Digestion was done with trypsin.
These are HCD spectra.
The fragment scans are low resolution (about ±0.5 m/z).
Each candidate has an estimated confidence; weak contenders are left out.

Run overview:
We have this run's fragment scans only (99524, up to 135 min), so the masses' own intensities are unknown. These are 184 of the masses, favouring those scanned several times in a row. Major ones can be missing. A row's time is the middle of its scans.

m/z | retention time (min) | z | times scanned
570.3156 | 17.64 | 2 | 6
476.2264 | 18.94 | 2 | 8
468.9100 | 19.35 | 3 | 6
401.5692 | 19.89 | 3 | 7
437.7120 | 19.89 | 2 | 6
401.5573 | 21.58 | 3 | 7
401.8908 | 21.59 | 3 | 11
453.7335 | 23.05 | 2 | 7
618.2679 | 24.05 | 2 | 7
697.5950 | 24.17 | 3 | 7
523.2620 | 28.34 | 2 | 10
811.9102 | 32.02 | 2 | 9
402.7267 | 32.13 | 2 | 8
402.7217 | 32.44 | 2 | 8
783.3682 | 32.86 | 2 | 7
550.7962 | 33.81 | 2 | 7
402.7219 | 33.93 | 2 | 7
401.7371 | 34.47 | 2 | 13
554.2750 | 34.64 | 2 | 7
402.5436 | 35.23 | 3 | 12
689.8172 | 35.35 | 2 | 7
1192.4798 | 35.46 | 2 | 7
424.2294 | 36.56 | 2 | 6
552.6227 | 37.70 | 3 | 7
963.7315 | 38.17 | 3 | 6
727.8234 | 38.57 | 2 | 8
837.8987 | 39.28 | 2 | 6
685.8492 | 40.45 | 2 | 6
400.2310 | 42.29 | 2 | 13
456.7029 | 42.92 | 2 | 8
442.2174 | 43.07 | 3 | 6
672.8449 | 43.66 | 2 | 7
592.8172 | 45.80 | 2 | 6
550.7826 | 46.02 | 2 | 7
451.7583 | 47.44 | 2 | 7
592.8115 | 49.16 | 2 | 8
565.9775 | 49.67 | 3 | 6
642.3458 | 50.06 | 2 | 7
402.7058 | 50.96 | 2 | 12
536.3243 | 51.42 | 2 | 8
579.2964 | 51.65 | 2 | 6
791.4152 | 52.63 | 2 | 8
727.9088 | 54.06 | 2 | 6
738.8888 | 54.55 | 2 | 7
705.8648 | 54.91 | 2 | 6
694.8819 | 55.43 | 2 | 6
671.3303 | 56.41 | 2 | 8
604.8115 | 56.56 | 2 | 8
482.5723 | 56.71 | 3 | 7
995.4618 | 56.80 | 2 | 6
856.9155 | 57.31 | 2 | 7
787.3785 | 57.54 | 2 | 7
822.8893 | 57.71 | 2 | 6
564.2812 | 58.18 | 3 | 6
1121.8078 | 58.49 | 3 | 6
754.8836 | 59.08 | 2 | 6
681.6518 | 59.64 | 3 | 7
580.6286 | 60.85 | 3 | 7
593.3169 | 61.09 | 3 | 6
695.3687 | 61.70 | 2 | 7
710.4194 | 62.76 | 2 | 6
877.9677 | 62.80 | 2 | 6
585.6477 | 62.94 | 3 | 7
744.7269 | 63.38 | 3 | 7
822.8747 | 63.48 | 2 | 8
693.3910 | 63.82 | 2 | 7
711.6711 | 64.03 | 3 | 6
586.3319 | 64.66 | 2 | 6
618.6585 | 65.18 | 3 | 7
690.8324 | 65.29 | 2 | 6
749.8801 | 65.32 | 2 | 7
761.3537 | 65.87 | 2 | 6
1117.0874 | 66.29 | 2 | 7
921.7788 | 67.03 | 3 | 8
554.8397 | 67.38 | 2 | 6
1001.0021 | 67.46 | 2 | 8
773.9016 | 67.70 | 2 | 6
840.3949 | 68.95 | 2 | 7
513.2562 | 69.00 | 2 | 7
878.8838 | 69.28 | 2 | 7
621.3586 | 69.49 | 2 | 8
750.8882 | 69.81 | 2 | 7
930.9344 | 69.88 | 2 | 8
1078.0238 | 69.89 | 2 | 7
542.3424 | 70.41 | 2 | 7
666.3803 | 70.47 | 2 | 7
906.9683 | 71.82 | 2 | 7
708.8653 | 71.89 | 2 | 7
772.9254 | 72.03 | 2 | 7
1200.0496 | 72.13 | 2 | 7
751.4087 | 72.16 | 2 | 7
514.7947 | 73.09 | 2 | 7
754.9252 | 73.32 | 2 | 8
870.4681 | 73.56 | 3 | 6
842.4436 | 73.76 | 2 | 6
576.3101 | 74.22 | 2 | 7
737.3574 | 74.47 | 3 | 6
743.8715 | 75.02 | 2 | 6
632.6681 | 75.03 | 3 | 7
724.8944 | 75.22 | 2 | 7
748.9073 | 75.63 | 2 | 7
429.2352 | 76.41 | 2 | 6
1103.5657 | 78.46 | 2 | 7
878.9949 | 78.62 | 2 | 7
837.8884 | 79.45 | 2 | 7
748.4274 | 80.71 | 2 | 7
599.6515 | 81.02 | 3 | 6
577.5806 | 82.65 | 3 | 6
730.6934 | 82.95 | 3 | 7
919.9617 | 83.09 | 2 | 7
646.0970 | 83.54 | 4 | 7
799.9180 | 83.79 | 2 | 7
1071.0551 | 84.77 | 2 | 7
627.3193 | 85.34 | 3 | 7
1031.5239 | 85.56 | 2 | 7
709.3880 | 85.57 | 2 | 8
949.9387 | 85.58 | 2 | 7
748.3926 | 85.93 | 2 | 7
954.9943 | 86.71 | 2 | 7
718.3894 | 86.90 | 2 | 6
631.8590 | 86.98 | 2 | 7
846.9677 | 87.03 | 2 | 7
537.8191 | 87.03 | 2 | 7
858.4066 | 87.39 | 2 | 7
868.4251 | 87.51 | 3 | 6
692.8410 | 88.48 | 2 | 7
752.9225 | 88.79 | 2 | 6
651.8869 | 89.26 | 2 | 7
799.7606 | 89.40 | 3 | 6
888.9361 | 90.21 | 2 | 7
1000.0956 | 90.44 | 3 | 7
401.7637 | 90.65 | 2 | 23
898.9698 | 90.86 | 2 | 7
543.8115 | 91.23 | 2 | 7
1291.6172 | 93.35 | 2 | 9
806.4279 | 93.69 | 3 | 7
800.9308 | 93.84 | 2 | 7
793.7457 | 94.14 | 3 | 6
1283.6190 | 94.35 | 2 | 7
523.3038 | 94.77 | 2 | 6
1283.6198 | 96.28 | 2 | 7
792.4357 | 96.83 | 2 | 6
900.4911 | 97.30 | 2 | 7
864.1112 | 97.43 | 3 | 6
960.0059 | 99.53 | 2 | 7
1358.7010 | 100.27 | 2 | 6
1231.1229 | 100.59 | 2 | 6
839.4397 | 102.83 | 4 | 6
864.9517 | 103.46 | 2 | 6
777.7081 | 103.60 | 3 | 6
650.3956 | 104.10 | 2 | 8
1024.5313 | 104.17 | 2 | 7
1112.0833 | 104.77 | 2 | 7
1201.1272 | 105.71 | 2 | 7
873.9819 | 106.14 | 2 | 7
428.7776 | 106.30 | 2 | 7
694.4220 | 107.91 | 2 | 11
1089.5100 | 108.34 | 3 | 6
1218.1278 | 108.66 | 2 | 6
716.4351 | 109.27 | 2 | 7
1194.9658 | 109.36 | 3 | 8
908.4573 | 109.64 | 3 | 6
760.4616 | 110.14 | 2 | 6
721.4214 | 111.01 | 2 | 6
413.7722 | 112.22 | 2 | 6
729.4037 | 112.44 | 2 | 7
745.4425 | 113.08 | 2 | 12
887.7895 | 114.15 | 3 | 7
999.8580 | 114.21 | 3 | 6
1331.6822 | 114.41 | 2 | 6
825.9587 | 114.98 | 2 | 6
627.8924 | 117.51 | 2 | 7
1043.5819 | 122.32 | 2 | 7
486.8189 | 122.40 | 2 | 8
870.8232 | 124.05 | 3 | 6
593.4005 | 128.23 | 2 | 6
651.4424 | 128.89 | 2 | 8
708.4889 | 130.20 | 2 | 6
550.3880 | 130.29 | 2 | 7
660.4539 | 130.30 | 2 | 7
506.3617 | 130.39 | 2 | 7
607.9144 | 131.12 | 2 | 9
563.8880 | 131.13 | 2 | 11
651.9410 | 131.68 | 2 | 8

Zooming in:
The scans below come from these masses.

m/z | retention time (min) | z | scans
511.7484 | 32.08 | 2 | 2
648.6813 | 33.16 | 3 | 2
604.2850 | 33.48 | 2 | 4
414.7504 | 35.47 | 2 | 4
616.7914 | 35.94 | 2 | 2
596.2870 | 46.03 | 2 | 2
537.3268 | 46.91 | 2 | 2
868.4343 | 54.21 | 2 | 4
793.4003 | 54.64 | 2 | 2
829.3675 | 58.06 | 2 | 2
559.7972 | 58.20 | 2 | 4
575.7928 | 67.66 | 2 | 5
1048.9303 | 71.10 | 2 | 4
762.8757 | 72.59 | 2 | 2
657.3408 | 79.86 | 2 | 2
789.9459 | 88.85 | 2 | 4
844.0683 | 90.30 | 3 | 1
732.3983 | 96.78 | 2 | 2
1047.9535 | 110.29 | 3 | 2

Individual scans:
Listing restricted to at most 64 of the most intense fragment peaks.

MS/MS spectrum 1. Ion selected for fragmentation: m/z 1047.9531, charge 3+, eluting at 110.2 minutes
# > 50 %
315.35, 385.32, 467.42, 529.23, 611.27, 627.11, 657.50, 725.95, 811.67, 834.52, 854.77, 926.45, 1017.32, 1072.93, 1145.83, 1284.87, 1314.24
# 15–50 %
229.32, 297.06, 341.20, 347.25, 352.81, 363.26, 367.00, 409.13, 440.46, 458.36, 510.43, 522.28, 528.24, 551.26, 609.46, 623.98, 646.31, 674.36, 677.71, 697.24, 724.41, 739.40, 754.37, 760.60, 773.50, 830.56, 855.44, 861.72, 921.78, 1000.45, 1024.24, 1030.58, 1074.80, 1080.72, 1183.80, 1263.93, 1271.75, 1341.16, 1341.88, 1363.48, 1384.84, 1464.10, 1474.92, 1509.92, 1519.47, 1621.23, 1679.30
Peak labels: 363.26 [y6 2+], 1017.32 [y19 2+], 725.95 [b15 2+], 1314.24 [b27 2+]
Assignment: VVAPPPSPPVAPVIEAPPLPPLPLALPDKPR
Confidence: 60%
Other possibilities: none of these, probability 40%

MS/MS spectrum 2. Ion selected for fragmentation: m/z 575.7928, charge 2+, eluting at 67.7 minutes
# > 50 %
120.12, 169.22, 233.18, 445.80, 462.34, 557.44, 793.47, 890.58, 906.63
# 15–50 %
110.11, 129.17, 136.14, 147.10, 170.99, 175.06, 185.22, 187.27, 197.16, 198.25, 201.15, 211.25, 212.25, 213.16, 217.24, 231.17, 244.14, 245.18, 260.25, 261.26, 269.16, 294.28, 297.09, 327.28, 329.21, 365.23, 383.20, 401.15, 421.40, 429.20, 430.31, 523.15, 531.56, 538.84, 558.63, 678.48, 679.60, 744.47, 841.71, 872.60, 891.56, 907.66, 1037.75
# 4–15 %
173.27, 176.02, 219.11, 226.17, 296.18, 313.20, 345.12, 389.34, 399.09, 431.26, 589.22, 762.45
Peak labels: 147.10 [y1 +K], 294.28 [y2 +F], 365.23 [y3 +A], 462.34 [y4 +P], 678.48 [y6 +TD], 793.47 [y7 +D], 890.58 [y8 +P], 445.80 [y8 2+], 1037.75 [y9 +F], 261.26 [b2 +LF], 129.17 [y1-H2O], 233.18 [a2], 120.12 [imm F], 891.56 [y8 13C]
Assignment: LFPDTDPAFK
Confidence: 99%

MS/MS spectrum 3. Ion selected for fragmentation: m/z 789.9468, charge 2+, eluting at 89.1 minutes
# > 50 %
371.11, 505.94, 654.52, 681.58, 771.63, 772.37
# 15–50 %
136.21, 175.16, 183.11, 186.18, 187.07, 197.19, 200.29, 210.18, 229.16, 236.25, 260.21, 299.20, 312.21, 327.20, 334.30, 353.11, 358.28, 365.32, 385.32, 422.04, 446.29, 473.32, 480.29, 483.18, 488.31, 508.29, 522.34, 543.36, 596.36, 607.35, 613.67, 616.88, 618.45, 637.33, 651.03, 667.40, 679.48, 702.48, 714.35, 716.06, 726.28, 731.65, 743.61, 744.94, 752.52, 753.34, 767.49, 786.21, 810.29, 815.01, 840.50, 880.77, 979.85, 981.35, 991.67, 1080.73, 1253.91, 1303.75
Peak labels: 175.16 [y1 +R], 385.32 [y3 +PL], 654.52 [y6 +PGD], 767.49 [y7 +L], 880.77 [y8 +L], 979.85 [y9 +V], 1080.73 [y10 +T], 186.18 [b2 +GQ], 299.20 [b3 +I], 752.52 [y14-H2O 2+]
Assignment: GQIAETVLLPGDPLR
Confidence: 99%

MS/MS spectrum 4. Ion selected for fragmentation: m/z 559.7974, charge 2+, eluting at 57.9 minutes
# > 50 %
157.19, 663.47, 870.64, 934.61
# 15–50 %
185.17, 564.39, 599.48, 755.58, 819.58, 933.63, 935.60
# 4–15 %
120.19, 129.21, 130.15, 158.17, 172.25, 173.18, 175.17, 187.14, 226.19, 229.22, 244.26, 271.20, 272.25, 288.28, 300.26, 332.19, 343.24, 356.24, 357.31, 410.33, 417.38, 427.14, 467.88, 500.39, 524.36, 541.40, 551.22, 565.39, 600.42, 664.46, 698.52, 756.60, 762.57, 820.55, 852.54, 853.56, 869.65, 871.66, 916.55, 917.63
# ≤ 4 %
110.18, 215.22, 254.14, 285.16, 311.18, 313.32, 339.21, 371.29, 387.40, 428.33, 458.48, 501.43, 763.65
Peak labels: 175.17 [y1 +R], 288.28 [y2 +L], 417.38 [y3 +E], 564.39 [y4 +M[+15.9949]], 663.47 [y5 +V], 762.57 [y6 +V], 819.58 [y7 +G], 410.33 [y7 2+], 934.61 [y8 +N[+0.9840]], 467.88 [y8 2+], 524.36 [y9 2+ +L], 185.17 [b2 +AL], 300.26 [b3 +N[+0.9840]], 357.31 [b4 +G], 271.20 [y2-NH3], 339.21 [b4-H2O], 157.19 [a2], 272.25 [a3], 916.55 [y8-H2O or a9], 565.39 [y4 13C], 664.46 [y5 13C], 763.65 [y6 13C], 820.55 [y7 13C], 935.60 [y8 13C]
Assignment: ALN[+0.9840]GVVM[+15.9949]ELR
Confidence: 99%

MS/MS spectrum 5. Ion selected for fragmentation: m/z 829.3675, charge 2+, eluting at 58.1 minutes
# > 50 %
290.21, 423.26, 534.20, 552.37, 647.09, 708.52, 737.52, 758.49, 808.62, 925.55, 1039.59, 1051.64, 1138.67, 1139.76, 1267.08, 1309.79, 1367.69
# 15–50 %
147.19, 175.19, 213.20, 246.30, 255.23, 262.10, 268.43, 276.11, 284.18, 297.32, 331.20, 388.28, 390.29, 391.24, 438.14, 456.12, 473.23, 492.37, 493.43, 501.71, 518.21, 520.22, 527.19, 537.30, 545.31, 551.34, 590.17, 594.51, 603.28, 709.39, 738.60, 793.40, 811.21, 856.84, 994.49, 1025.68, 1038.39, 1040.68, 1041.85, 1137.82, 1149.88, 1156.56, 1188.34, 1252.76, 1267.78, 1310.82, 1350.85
Peak labels: 147.19 [y1 +K], 276.11 [y2 +E], 423.26 [y3 +F], 551.34 [y4 +Q], 737.52 [y5 +W], 808.62 [y6 +A], 994.49 [y8 +SV], 1051.64 [y9 +G], 1138.67 [y10 +S], 1252.76 [y11 +N], 1309.79 [y12 +G], 520.22 [b6], 331.20 [b4-H2O], 388.28 [b5-H2O], 492.37 [a6], 738.60 [y5 13C], 1139.76 [y10 13C], 1310.82 [y12 13C]
Assignment: GGSM[+15.9949]GNSGSVAWQFEK
Confidence: 99%

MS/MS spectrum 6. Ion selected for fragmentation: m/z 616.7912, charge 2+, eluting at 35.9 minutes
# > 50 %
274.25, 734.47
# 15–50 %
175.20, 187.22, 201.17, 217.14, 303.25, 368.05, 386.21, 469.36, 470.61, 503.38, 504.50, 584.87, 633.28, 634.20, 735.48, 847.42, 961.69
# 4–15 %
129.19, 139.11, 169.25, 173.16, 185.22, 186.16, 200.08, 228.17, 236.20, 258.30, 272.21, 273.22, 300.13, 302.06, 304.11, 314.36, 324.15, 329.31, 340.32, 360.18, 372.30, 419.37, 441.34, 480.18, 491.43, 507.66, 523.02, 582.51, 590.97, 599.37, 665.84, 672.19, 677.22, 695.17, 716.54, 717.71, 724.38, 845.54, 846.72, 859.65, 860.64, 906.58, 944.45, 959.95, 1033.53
Peak labels: 175.20 [y1 +R], 274.25 [y2 +V], 633.28 [y5 +EDD], 734.47 [y6 +T], 847.42 [y7 +L], 961.69 [y8 +N], 201.17 [b2 +EA], 272.21 [b3 +A], 386.21 [b4 +N], 372.30 [y3-NH3], 173.16 [a2], 735.48 [y6 13C]
Assignment: EAANLTEDDVR
Confidence: 99%

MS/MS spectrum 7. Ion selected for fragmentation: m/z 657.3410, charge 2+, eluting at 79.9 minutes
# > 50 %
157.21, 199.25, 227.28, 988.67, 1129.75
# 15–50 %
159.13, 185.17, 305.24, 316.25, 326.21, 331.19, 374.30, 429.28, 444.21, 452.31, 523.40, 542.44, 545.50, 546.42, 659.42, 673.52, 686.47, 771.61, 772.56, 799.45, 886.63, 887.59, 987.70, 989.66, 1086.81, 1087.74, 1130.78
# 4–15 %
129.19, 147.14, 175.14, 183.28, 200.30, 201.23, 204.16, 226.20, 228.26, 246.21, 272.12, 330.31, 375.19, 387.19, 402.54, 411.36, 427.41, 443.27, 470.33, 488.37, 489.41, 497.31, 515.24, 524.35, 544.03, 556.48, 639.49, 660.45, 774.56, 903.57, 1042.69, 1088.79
Peak labels: 147.14 [y1 +K], 204.16 [y2 +G], 305.24 [y3 +T], 452.31 [y4 +F], 523.40 [y5 +A], 686.47 [y6 +Y], 799.45 [y7 +I], 1042.69 [y9 +DQ], 1129.75 [y10 +S], 185.17 [b2 +AI], 272.12 [b3 +S], 387.19 [b4 +D], 515.24 [b5 +Q], 129.19 [y1-H2O], 497.31 [b5-H2O], 157.21 [a2], 1130.78 [y10 13C]
Assignment: AISDQIYAFTGK
Confidence: 99%

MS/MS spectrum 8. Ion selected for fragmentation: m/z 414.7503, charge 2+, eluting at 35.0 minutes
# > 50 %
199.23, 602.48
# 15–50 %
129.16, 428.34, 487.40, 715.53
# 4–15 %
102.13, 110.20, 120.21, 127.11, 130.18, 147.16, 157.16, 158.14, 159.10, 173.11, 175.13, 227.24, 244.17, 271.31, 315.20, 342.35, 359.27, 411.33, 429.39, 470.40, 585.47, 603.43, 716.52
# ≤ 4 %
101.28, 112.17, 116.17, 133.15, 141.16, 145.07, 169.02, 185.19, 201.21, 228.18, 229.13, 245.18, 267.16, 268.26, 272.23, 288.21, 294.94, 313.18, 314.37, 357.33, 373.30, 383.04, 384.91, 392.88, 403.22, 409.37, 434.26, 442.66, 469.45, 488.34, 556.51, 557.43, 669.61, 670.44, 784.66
Peak labels: 175.13 [y1 +R], 288.21 [y2 +L], 359.27 [y3 +A], 487.40 [y4 +Q], 244.17 [y4 2+], 602.48 [y5 +D], 715.53 [y6 +I], 227.24 [b2 +II], 157.16 [y1-H2O], 271.31 [y2-NH3], 199.23 [a2], 488.34 [y4 13C], 603.43 [y5 13C], 716.52 [y6 13C]
Assignment: IIDQALR
Confidence: 98%

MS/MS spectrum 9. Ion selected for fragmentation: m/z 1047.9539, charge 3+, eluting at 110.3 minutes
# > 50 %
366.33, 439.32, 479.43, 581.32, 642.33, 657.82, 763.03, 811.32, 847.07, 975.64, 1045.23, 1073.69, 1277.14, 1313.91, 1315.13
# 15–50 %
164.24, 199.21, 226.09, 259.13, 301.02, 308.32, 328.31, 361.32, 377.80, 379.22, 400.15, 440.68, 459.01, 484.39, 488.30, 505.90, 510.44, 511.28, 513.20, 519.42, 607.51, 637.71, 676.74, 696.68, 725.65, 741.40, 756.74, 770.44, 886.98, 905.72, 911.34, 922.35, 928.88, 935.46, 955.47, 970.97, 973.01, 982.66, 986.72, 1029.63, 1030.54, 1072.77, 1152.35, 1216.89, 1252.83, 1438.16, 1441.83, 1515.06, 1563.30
Peak labels: 400.15 [y3 +KPR], 1216.89 [y11], 1313.91 [y12 +P], 811.32 [y15 2+ +PPL], 911.34 [y17 2+ +EA], 199.21 [b2 +VV], 725.65 [y6 or b15 2+]
Assignment: VVAPPPSPPVAPVIEAPPLPPLPLALPDKPR
Confidence: 60%
Other possibilities: none of these, probability 40%

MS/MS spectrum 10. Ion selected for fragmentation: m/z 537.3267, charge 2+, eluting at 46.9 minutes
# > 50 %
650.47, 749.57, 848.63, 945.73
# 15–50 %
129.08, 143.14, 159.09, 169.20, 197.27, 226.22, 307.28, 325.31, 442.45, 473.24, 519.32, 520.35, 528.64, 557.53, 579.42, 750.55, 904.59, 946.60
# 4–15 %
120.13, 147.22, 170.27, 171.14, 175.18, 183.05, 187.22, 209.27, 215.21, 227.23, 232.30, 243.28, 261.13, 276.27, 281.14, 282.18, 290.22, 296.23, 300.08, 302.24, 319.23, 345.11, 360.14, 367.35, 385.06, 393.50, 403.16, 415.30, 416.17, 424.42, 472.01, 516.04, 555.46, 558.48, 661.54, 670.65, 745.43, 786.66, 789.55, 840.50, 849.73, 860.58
Peak labels: 175.18 [y1 +R], 232.30 [y2 +G], 319.23 [y3 +S], 579.42 [y5 +FI], 650.47 [y6 +A], 749.57 [y7 +V], 848.63 [y8 +V], 945.73 [y9 +P], 226.22 [b2 +KP], 325.31 [b3 +V], 424.42 [b4 +V], 215.21 [y2-NH3], 302.24 [y3-NH3], 415.30 [y4-NH3], 209.27 [b2-NH3], 307.28 [b3-H2O], 528.64 [parent-H2O 2+], 120.13 [imm F], 750.55 [y7 13C], 849.73 [y8 13C], 946.60 [y9 13C]
Assignment: KPVVAFISGR
Confidence: 99%

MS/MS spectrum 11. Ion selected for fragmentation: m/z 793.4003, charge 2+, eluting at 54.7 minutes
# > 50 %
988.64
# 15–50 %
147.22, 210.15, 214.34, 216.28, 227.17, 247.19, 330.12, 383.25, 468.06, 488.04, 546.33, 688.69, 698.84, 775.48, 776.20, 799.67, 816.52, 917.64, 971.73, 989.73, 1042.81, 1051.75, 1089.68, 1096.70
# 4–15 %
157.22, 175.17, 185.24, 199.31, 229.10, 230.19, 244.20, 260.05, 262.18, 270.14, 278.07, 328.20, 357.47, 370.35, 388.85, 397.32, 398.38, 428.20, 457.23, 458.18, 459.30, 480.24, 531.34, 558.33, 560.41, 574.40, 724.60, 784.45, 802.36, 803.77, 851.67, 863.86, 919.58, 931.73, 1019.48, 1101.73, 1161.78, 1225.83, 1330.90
Peak labels: 175.17 [y1 +R], 262.18 [y2 +S], 560.41 [y6], 688.69 [y7 +Q], 816.52 [y8 +Q], 931.73 [y9 +D], 988.64 [y10 +G], 1101.73 [y11 +L], 1330.90 [y13 +ND], 157.22 [b2 +GV], 370.35 [b4 +VN], 244.20 [y2-H2O], 784.45 [parent-H2O 2+], 989.73 [y10 13C]
Assignment: GVVNDLGDQQGGLASR
Confidence: 99%

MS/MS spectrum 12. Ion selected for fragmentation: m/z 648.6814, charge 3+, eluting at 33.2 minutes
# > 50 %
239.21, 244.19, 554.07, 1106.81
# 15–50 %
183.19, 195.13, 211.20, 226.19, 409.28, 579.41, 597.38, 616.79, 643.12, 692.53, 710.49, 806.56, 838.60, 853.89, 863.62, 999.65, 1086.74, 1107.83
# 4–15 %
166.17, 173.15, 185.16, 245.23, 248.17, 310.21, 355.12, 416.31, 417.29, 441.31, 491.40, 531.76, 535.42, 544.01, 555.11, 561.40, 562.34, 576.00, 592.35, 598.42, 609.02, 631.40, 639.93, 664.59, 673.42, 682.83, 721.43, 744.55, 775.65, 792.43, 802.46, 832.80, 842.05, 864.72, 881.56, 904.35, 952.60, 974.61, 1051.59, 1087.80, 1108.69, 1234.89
Peak labels: 244.19 [y2 +PK], 416.31 [y4 +TA], 744.55 [y7 +QTV], 881.56 [y8 +H], 441.31 [y8 2+], 952.60 [y9 +A], 1106.81 [y11 +PG], 554.07 [y11 2+], 1234.89 [y12 +Q], 853.89 [y17 2+], 904.35 [y18 2+ +T], 239.21 [b2 +HT], 310.21 [b3 +A], 409.28 [b4 +V], 597.38 [b6 +TS], 710.49 [b7 +I], 838.60 [b8 +Q], 579.41 [b6-H2O], 692.53 [b7-H2O], 974.61 [b10-H2O], 806.56 [b16-H2O 2+], 842.05 [b17-H2O 2+], 211.20 [a2], 1107.83 [y11 13C]
Assignment: HTAVTSIQPGAHQTVTAPK
Confidence: 99%

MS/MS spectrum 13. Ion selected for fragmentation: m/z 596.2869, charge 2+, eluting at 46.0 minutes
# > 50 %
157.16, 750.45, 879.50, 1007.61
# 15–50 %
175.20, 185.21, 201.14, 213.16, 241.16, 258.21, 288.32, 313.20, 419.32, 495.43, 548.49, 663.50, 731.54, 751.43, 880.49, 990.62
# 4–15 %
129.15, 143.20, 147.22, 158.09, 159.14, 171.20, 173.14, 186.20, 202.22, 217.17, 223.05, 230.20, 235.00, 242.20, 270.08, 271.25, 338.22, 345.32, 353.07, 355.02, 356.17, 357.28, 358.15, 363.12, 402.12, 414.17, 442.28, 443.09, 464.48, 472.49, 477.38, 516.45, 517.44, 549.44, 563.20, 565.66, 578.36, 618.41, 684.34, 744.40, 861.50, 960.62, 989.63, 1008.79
Peak labels: 175.20 [y1 +R], 288.32 [y2 +L], 419.32 [y3 +M], 548.49 [y4 +E], 663.50 [y5 +D], 750.45 [y6 +S], 879.50 [y7 +E], 1007.61 [y8 +Q], 185.21 [b2 +AL], 313.20 [b3 +Q], 442.28 [b4 +E], 271.25 [y2-NH3], 861.50 [y7-H2O], 495.43 [y8-H2O 2+], 157.16 [a2 or y1-H2O], 549.44 [y4 13C], 751.43 [y6 13C], 880.49 [y7 13C], 1008.79 [y8 13C]
Assignment: ALQESDEMLR
Confidence: 99%

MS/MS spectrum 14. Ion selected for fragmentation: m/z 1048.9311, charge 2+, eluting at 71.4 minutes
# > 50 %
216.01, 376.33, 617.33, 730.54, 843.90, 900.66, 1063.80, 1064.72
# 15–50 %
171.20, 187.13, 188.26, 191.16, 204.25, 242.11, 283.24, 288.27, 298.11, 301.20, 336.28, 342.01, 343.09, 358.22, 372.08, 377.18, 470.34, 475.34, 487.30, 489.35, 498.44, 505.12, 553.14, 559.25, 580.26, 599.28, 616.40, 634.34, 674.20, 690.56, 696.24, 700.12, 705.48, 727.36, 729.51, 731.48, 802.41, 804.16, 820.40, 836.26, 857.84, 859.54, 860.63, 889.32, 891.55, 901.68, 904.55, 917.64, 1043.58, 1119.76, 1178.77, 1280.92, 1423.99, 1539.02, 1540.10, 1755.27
Peak labels: 204.25 [y2 +GQ], 505.12 [y5 +GED], 634.34 [y6 +E], 820.40 [y8 +GE], 891.55 [y9 +A], 187.13 [b2 +DA], 288.27 [b3 +T], 487.30 [b5 +AQ], 616.40 [b6 +E], 729.51 [b7 +L], 1043.58 [b10 +EQG], 301.20 [y3-H2O], 802.41 [y8-H2O], 470.34 [b5-NH3], 599.28 [b6-NH3]
Assignment: DATAQELEQGYAGEEGEDGQ
Confidence: 98%

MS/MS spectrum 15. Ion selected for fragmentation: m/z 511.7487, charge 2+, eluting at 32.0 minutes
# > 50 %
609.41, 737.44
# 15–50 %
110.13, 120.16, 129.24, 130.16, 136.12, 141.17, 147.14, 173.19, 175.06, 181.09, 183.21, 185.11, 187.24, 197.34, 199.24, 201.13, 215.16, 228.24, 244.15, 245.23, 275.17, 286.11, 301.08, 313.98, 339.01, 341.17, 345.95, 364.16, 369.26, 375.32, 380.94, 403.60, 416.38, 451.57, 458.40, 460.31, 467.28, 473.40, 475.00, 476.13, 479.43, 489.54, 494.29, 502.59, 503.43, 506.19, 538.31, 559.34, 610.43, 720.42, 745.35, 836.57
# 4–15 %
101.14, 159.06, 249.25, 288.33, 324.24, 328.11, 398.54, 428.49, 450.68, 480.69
Peak labels: 175.06 [y1 +R], 375.32 [y3 +AE], 538.31 [y4 +Y], 609.41 [y5 +A], 737.44 [y6 +Q], 369.26 [y6 2+], 836.57 [y7 +V], 187.24 [b2 +AD], 720.42 [y6-NH3], 467.28 [b5-H2O], 159.06 [a2], 136.12 [imm Y], 610.43 [y5 13C]
Assignment: ADVQAYAER
Confidence: 99%

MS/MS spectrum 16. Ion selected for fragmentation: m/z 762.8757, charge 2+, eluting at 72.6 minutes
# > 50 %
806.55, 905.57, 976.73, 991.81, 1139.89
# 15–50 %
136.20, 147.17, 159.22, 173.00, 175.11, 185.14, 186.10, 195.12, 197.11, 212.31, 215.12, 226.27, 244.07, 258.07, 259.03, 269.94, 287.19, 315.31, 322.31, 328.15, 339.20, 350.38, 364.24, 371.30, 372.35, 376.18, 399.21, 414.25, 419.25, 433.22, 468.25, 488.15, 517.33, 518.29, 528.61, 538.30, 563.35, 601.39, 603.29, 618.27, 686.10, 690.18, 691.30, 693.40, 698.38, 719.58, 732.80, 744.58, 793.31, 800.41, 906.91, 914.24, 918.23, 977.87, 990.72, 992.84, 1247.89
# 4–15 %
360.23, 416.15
Peak labels: 175.11 [y1 +R], 322.31 [y2 +F], 806.55 [y7], 976.73 [y9 +AV], 1139.89 [y10 +Y], 244.07 [b3 +GEG], 315.31 [b4 +A], 719.58 [b8], 226.27 [b3-H2O], 159.22 [a2], 905.57 [y8 or b10], 136.20 [imm Y], 977.87 [y9 13C]
Assignment: GEGAAYAVGEAVQFR
Confidence: 99%

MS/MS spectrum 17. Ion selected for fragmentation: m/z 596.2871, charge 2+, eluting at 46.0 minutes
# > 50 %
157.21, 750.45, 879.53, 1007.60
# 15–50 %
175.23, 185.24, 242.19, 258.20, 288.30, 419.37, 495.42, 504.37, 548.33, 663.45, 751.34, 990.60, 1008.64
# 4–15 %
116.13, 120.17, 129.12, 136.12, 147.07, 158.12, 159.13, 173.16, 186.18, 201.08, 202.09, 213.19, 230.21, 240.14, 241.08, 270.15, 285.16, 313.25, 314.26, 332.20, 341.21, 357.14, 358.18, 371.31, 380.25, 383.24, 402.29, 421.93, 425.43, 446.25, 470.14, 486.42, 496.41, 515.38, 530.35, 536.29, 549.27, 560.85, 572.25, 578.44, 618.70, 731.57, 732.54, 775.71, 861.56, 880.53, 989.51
Same precursor as scan 13 and at about the same time. Recurring here: scan 13's y1, y2, y3, y4, y5, y6, y7 and y8.
Peak labels: 175.23 [y1 +R], 288.30 [y2 +L], 419.37 [y3 +M], 548.33 [y4 +E], 663.45 [y5 +D], 332.20 [y5 2+], 750.45 [y6 +S], 879.53 [y7 +E], 1007.60 [y8 +Q], 504.37 [y8 2+], 560.85 [y9 2+ +L], 185.24 [b2 +AL], 313.25 [b3 +Q], 402.29 [y3-NH3], 530.35 [y4-H2O], 989.51 [y8-H2O], 495.42 [y8-H2O 2+], 425.43 [b4-NH3], 285.16 [a3], 157.21 [a2 or y1-H2O], 549.27 [y4 13C], 751.34 [y6 13C], 880.53 [y7 13C], 1008.64 [y8 13C]
Assignment: ALQESDEMLR
Confidence: 99%

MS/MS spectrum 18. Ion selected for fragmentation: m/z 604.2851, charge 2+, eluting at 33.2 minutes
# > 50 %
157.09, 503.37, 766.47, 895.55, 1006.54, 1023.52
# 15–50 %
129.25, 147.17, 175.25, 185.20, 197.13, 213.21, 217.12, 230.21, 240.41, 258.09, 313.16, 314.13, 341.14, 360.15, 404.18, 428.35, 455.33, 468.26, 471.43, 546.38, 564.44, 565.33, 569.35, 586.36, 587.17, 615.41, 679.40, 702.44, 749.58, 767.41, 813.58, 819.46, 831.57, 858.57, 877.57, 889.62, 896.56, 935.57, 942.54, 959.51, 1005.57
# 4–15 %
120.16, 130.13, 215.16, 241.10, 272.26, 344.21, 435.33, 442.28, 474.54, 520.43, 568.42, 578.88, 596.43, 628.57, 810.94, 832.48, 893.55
Relative to scan 17, this peptide measures about 16.00 Da heavier. Shared peaks include scan 17's b2, b3 and y1. Moved by the same mass: that scan's y3 to 435.33, y4 to 564.44, y5 to 679.40, y6 to 766.47, y7 to 895.55.
Peak labels: 175.25 [y1 +R], 435.33 [y3 +M[+15.9949]L], 564.44 [y4 +E], 679.40 [y5 +D], 766.47 [y6 +S], 895.55 [y7 +E], 1023.52 [y8 +Q], 185.20 [b2 +AL], 313.16 [b3 +Q], 442.28 [b4 +E], 546.38 [y4-H2O], 1006.54 [y8-NH3], 157.09 [a2 or y1-H2O], 1005.57 [y8-H2O or a9], 767.41 [y6 13C], 896.56 [y7 13C]
Assignment: ALQESDEM[+15.9949]LR
Confidence: 99%

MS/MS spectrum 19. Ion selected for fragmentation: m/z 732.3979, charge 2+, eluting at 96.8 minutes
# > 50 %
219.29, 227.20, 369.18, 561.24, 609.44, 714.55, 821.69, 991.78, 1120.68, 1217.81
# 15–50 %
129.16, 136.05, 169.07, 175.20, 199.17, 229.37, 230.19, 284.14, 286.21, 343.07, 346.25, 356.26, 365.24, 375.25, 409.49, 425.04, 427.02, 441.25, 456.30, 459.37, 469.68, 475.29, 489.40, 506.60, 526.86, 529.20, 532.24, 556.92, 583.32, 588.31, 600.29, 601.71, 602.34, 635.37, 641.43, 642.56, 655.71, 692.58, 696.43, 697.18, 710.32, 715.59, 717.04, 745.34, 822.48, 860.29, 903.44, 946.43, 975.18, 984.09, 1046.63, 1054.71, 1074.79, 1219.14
Peak labels: 175.20 [y1 +R], 409.49 [y3 +AY], 635.37 [y5 +II], 692.58 [y6 +G], 821.69 [y7 +E], 991.78 [y9 +GI], 1120.68 [y10 +E], 561.24 [y10 2+], 1217.81 [y11 +P], 609.44 [y11 2+], 229.37 [b2-H2O], 219.29 [a2], 136.05 [imm Y]
Assignment: FVPEGIEGIIAYR
Confidence: 99%

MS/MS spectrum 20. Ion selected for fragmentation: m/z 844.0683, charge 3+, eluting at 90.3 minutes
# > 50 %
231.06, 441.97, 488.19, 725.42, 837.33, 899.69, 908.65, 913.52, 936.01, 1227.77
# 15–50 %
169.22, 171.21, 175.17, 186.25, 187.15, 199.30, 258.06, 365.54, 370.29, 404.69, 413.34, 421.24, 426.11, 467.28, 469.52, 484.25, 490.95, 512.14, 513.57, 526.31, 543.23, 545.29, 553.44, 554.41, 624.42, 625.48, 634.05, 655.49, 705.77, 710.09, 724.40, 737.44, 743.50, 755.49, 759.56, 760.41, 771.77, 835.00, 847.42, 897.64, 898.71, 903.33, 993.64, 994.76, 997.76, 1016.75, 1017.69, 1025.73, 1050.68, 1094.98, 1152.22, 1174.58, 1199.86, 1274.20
Peak labels: 175.17 [y1 +R], 421.24 [y3 +MD], 724.40 [y6 +TSD], 837.33 [y7 +L], 908.65 [y8 +A], 725.42 [y14 2+], 705.77 [y20 3+], 993.64 [b9], 997.76 [b20 2+], 512.14 [y9 2+ or b5-NH3]
Assignment: SQEAIDHLVSQGVAADALTSDMDR as its M+1 isotope
Confidence: 65%
Other possibilities: none of these, probability 35%

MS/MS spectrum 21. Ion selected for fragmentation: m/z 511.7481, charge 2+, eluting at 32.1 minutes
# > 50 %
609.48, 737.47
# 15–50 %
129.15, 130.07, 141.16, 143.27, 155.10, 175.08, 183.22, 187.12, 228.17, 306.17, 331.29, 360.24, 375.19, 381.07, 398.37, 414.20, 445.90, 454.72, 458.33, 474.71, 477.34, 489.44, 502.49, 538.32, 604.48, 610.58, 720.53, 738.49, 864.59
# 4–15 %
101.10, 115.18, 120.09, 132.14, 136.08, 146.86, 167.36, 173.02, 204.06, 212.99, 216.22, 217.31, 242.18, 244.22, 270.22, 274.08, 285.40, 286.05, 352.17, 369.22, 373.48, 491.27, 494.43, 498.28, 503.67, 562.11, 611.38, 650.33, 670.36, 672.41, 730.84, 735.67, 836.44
The same precursor as scan 15 and at about the same time. Shared peaks include scan 15's b2, y1, y3, y4, y5, y6, y6 2+ and y7.
Peak labels: 175.08 [y1 +R], 375.19 [y3 +AE], 538.32 [y4 +Y], 609.48 [y5 +A], 737.47 [y6 +Q], 369.22 [y6 2+], 836.44 [y7 +V], 187.12 [b2 +AD], 414.20 [b4 +VQ], 136.08 [imm Y], 610.58 [y5 13C], 738.49 [y6 13C]
Assignment: ADVQAYAER
Confidence: 99%

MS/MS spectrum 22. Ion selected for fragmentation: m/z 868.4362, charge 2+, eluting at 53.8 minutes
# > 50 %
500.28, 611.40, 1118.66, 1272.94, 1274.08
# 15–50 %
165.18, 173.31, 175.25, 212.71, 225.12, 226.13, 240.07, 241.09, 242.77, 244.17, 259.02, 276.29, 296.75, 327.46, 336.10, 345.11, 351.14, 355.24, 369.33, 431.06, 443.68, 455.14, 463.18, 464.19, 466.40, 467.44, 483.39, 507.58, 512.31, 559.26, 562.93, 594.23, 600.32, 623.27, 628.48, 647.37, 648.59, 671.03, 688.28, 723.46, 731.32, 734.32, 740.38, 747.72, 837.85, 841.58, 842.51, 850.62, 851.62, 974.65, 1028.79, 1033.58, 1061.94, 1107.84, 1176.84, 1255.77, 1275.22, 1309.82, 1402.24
Peak labels: 175.25 [y1 +R], 559.26 [y5], 974.65 [y10], 1061.94 [y11 +S], 1118.66 [y12 +G], 1272.94 [y14 +PG], 336.10 [b3 +STM[+15.9949]], 1255.77 [y14-NH3], 600.32 [b6-H2O], 647.37 [a7], 734.32 [a8], 1274.08 [y14 13C]
Assignment: STM[+15.9949]QPGGSGGTISVTLAR
Confidence: 90%

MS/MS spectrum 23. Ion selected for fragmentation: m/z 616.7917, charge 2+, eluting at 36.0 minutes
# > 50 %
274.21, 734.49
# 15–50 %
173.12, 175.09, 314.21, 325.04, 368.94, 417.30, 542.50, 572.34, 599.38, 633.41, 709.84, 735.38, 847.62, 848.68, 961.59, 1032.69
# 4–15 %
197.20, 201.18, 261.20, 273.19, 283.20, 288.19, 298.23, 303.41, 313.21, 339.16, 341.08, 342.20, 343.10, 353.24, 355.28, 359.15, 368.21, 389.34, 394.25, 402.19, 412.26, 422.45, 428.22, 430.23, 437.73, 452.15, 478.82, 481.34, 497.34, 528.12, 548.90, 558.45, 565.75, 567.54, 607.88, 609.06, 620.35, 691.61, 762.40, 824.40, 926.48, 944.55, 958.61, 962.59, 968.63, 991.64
Same precursor as scan 6 and at about the same time. Recurring here: that scan's b2, y1, y2, y5, y6, y7 and y8.
Peak labels: 175.09 [y1 +R], 274.21 [y2 +V], 389.34 [y3 +D], 633.41 [y5 +ED], 734.49 [y6 +T], 847.62 [y7 +L], 961.59 [y8 +N], 1032.69 [y9 +A], 201.18 [b2 +EA], 944.55 [y8-NH3], 368.21 [b4-H2O], 173.12 [a2], 481.34 [b5-H2O or y8 2+], 607.88 [parent-H2O 2+], 735.38 [y6 13C], 848.68 [y7 13C], 962.59 [y8 13C]
Assignment: EAANLTEDDVR
Confidence: 99%

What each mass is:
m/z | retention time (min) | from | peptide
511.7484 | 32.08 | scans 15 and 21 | ADVQAYAER
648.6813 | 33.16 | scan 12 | HTAVTSIQPGAHQTVTAPK
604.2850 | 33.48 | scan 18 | ALQESDEM[+15.9949]LR
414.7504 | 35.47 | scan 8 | IIDQALR
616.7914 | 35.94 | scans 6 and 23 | EAANLTEDDVR
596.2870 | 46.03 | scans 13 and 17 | ALQESDEMLR
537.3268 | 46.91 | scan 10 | KPVVAFISGR
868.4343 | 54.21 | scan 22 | STM[+15.9949]QPGGSGGTISVTLAR
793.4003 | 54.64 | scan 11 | GVVNDLGDQQGGLASR
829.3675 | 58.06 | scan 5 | GGSM[+15.9949]GNSGSVAWQFEK
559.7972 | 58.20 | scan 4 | ALN[+0.9840]GVVM[+15.9949]ELR
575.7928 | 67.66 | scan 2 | LFPDTDPAFK
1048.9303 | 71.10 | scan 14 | DATAQELEQGYAGEEGEDGQ
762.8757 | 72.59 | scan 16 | GEGAAYAVGEAVQFR
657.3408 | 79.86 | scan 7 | AISDQIYAFTGK
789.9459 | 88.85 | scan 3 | GQIAETVLLPGDPLR
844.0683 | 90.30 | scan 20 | SQEAIDHLVSQGVAADALTSDMDR as its M+1 isotope (uncertain)
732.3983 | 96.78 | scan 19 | FVPEGIEGIIAYR
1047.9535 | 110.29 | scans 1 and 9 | VVAPPPSPPVAPVIEAPPLPPLPLALPDKPR (uncertain)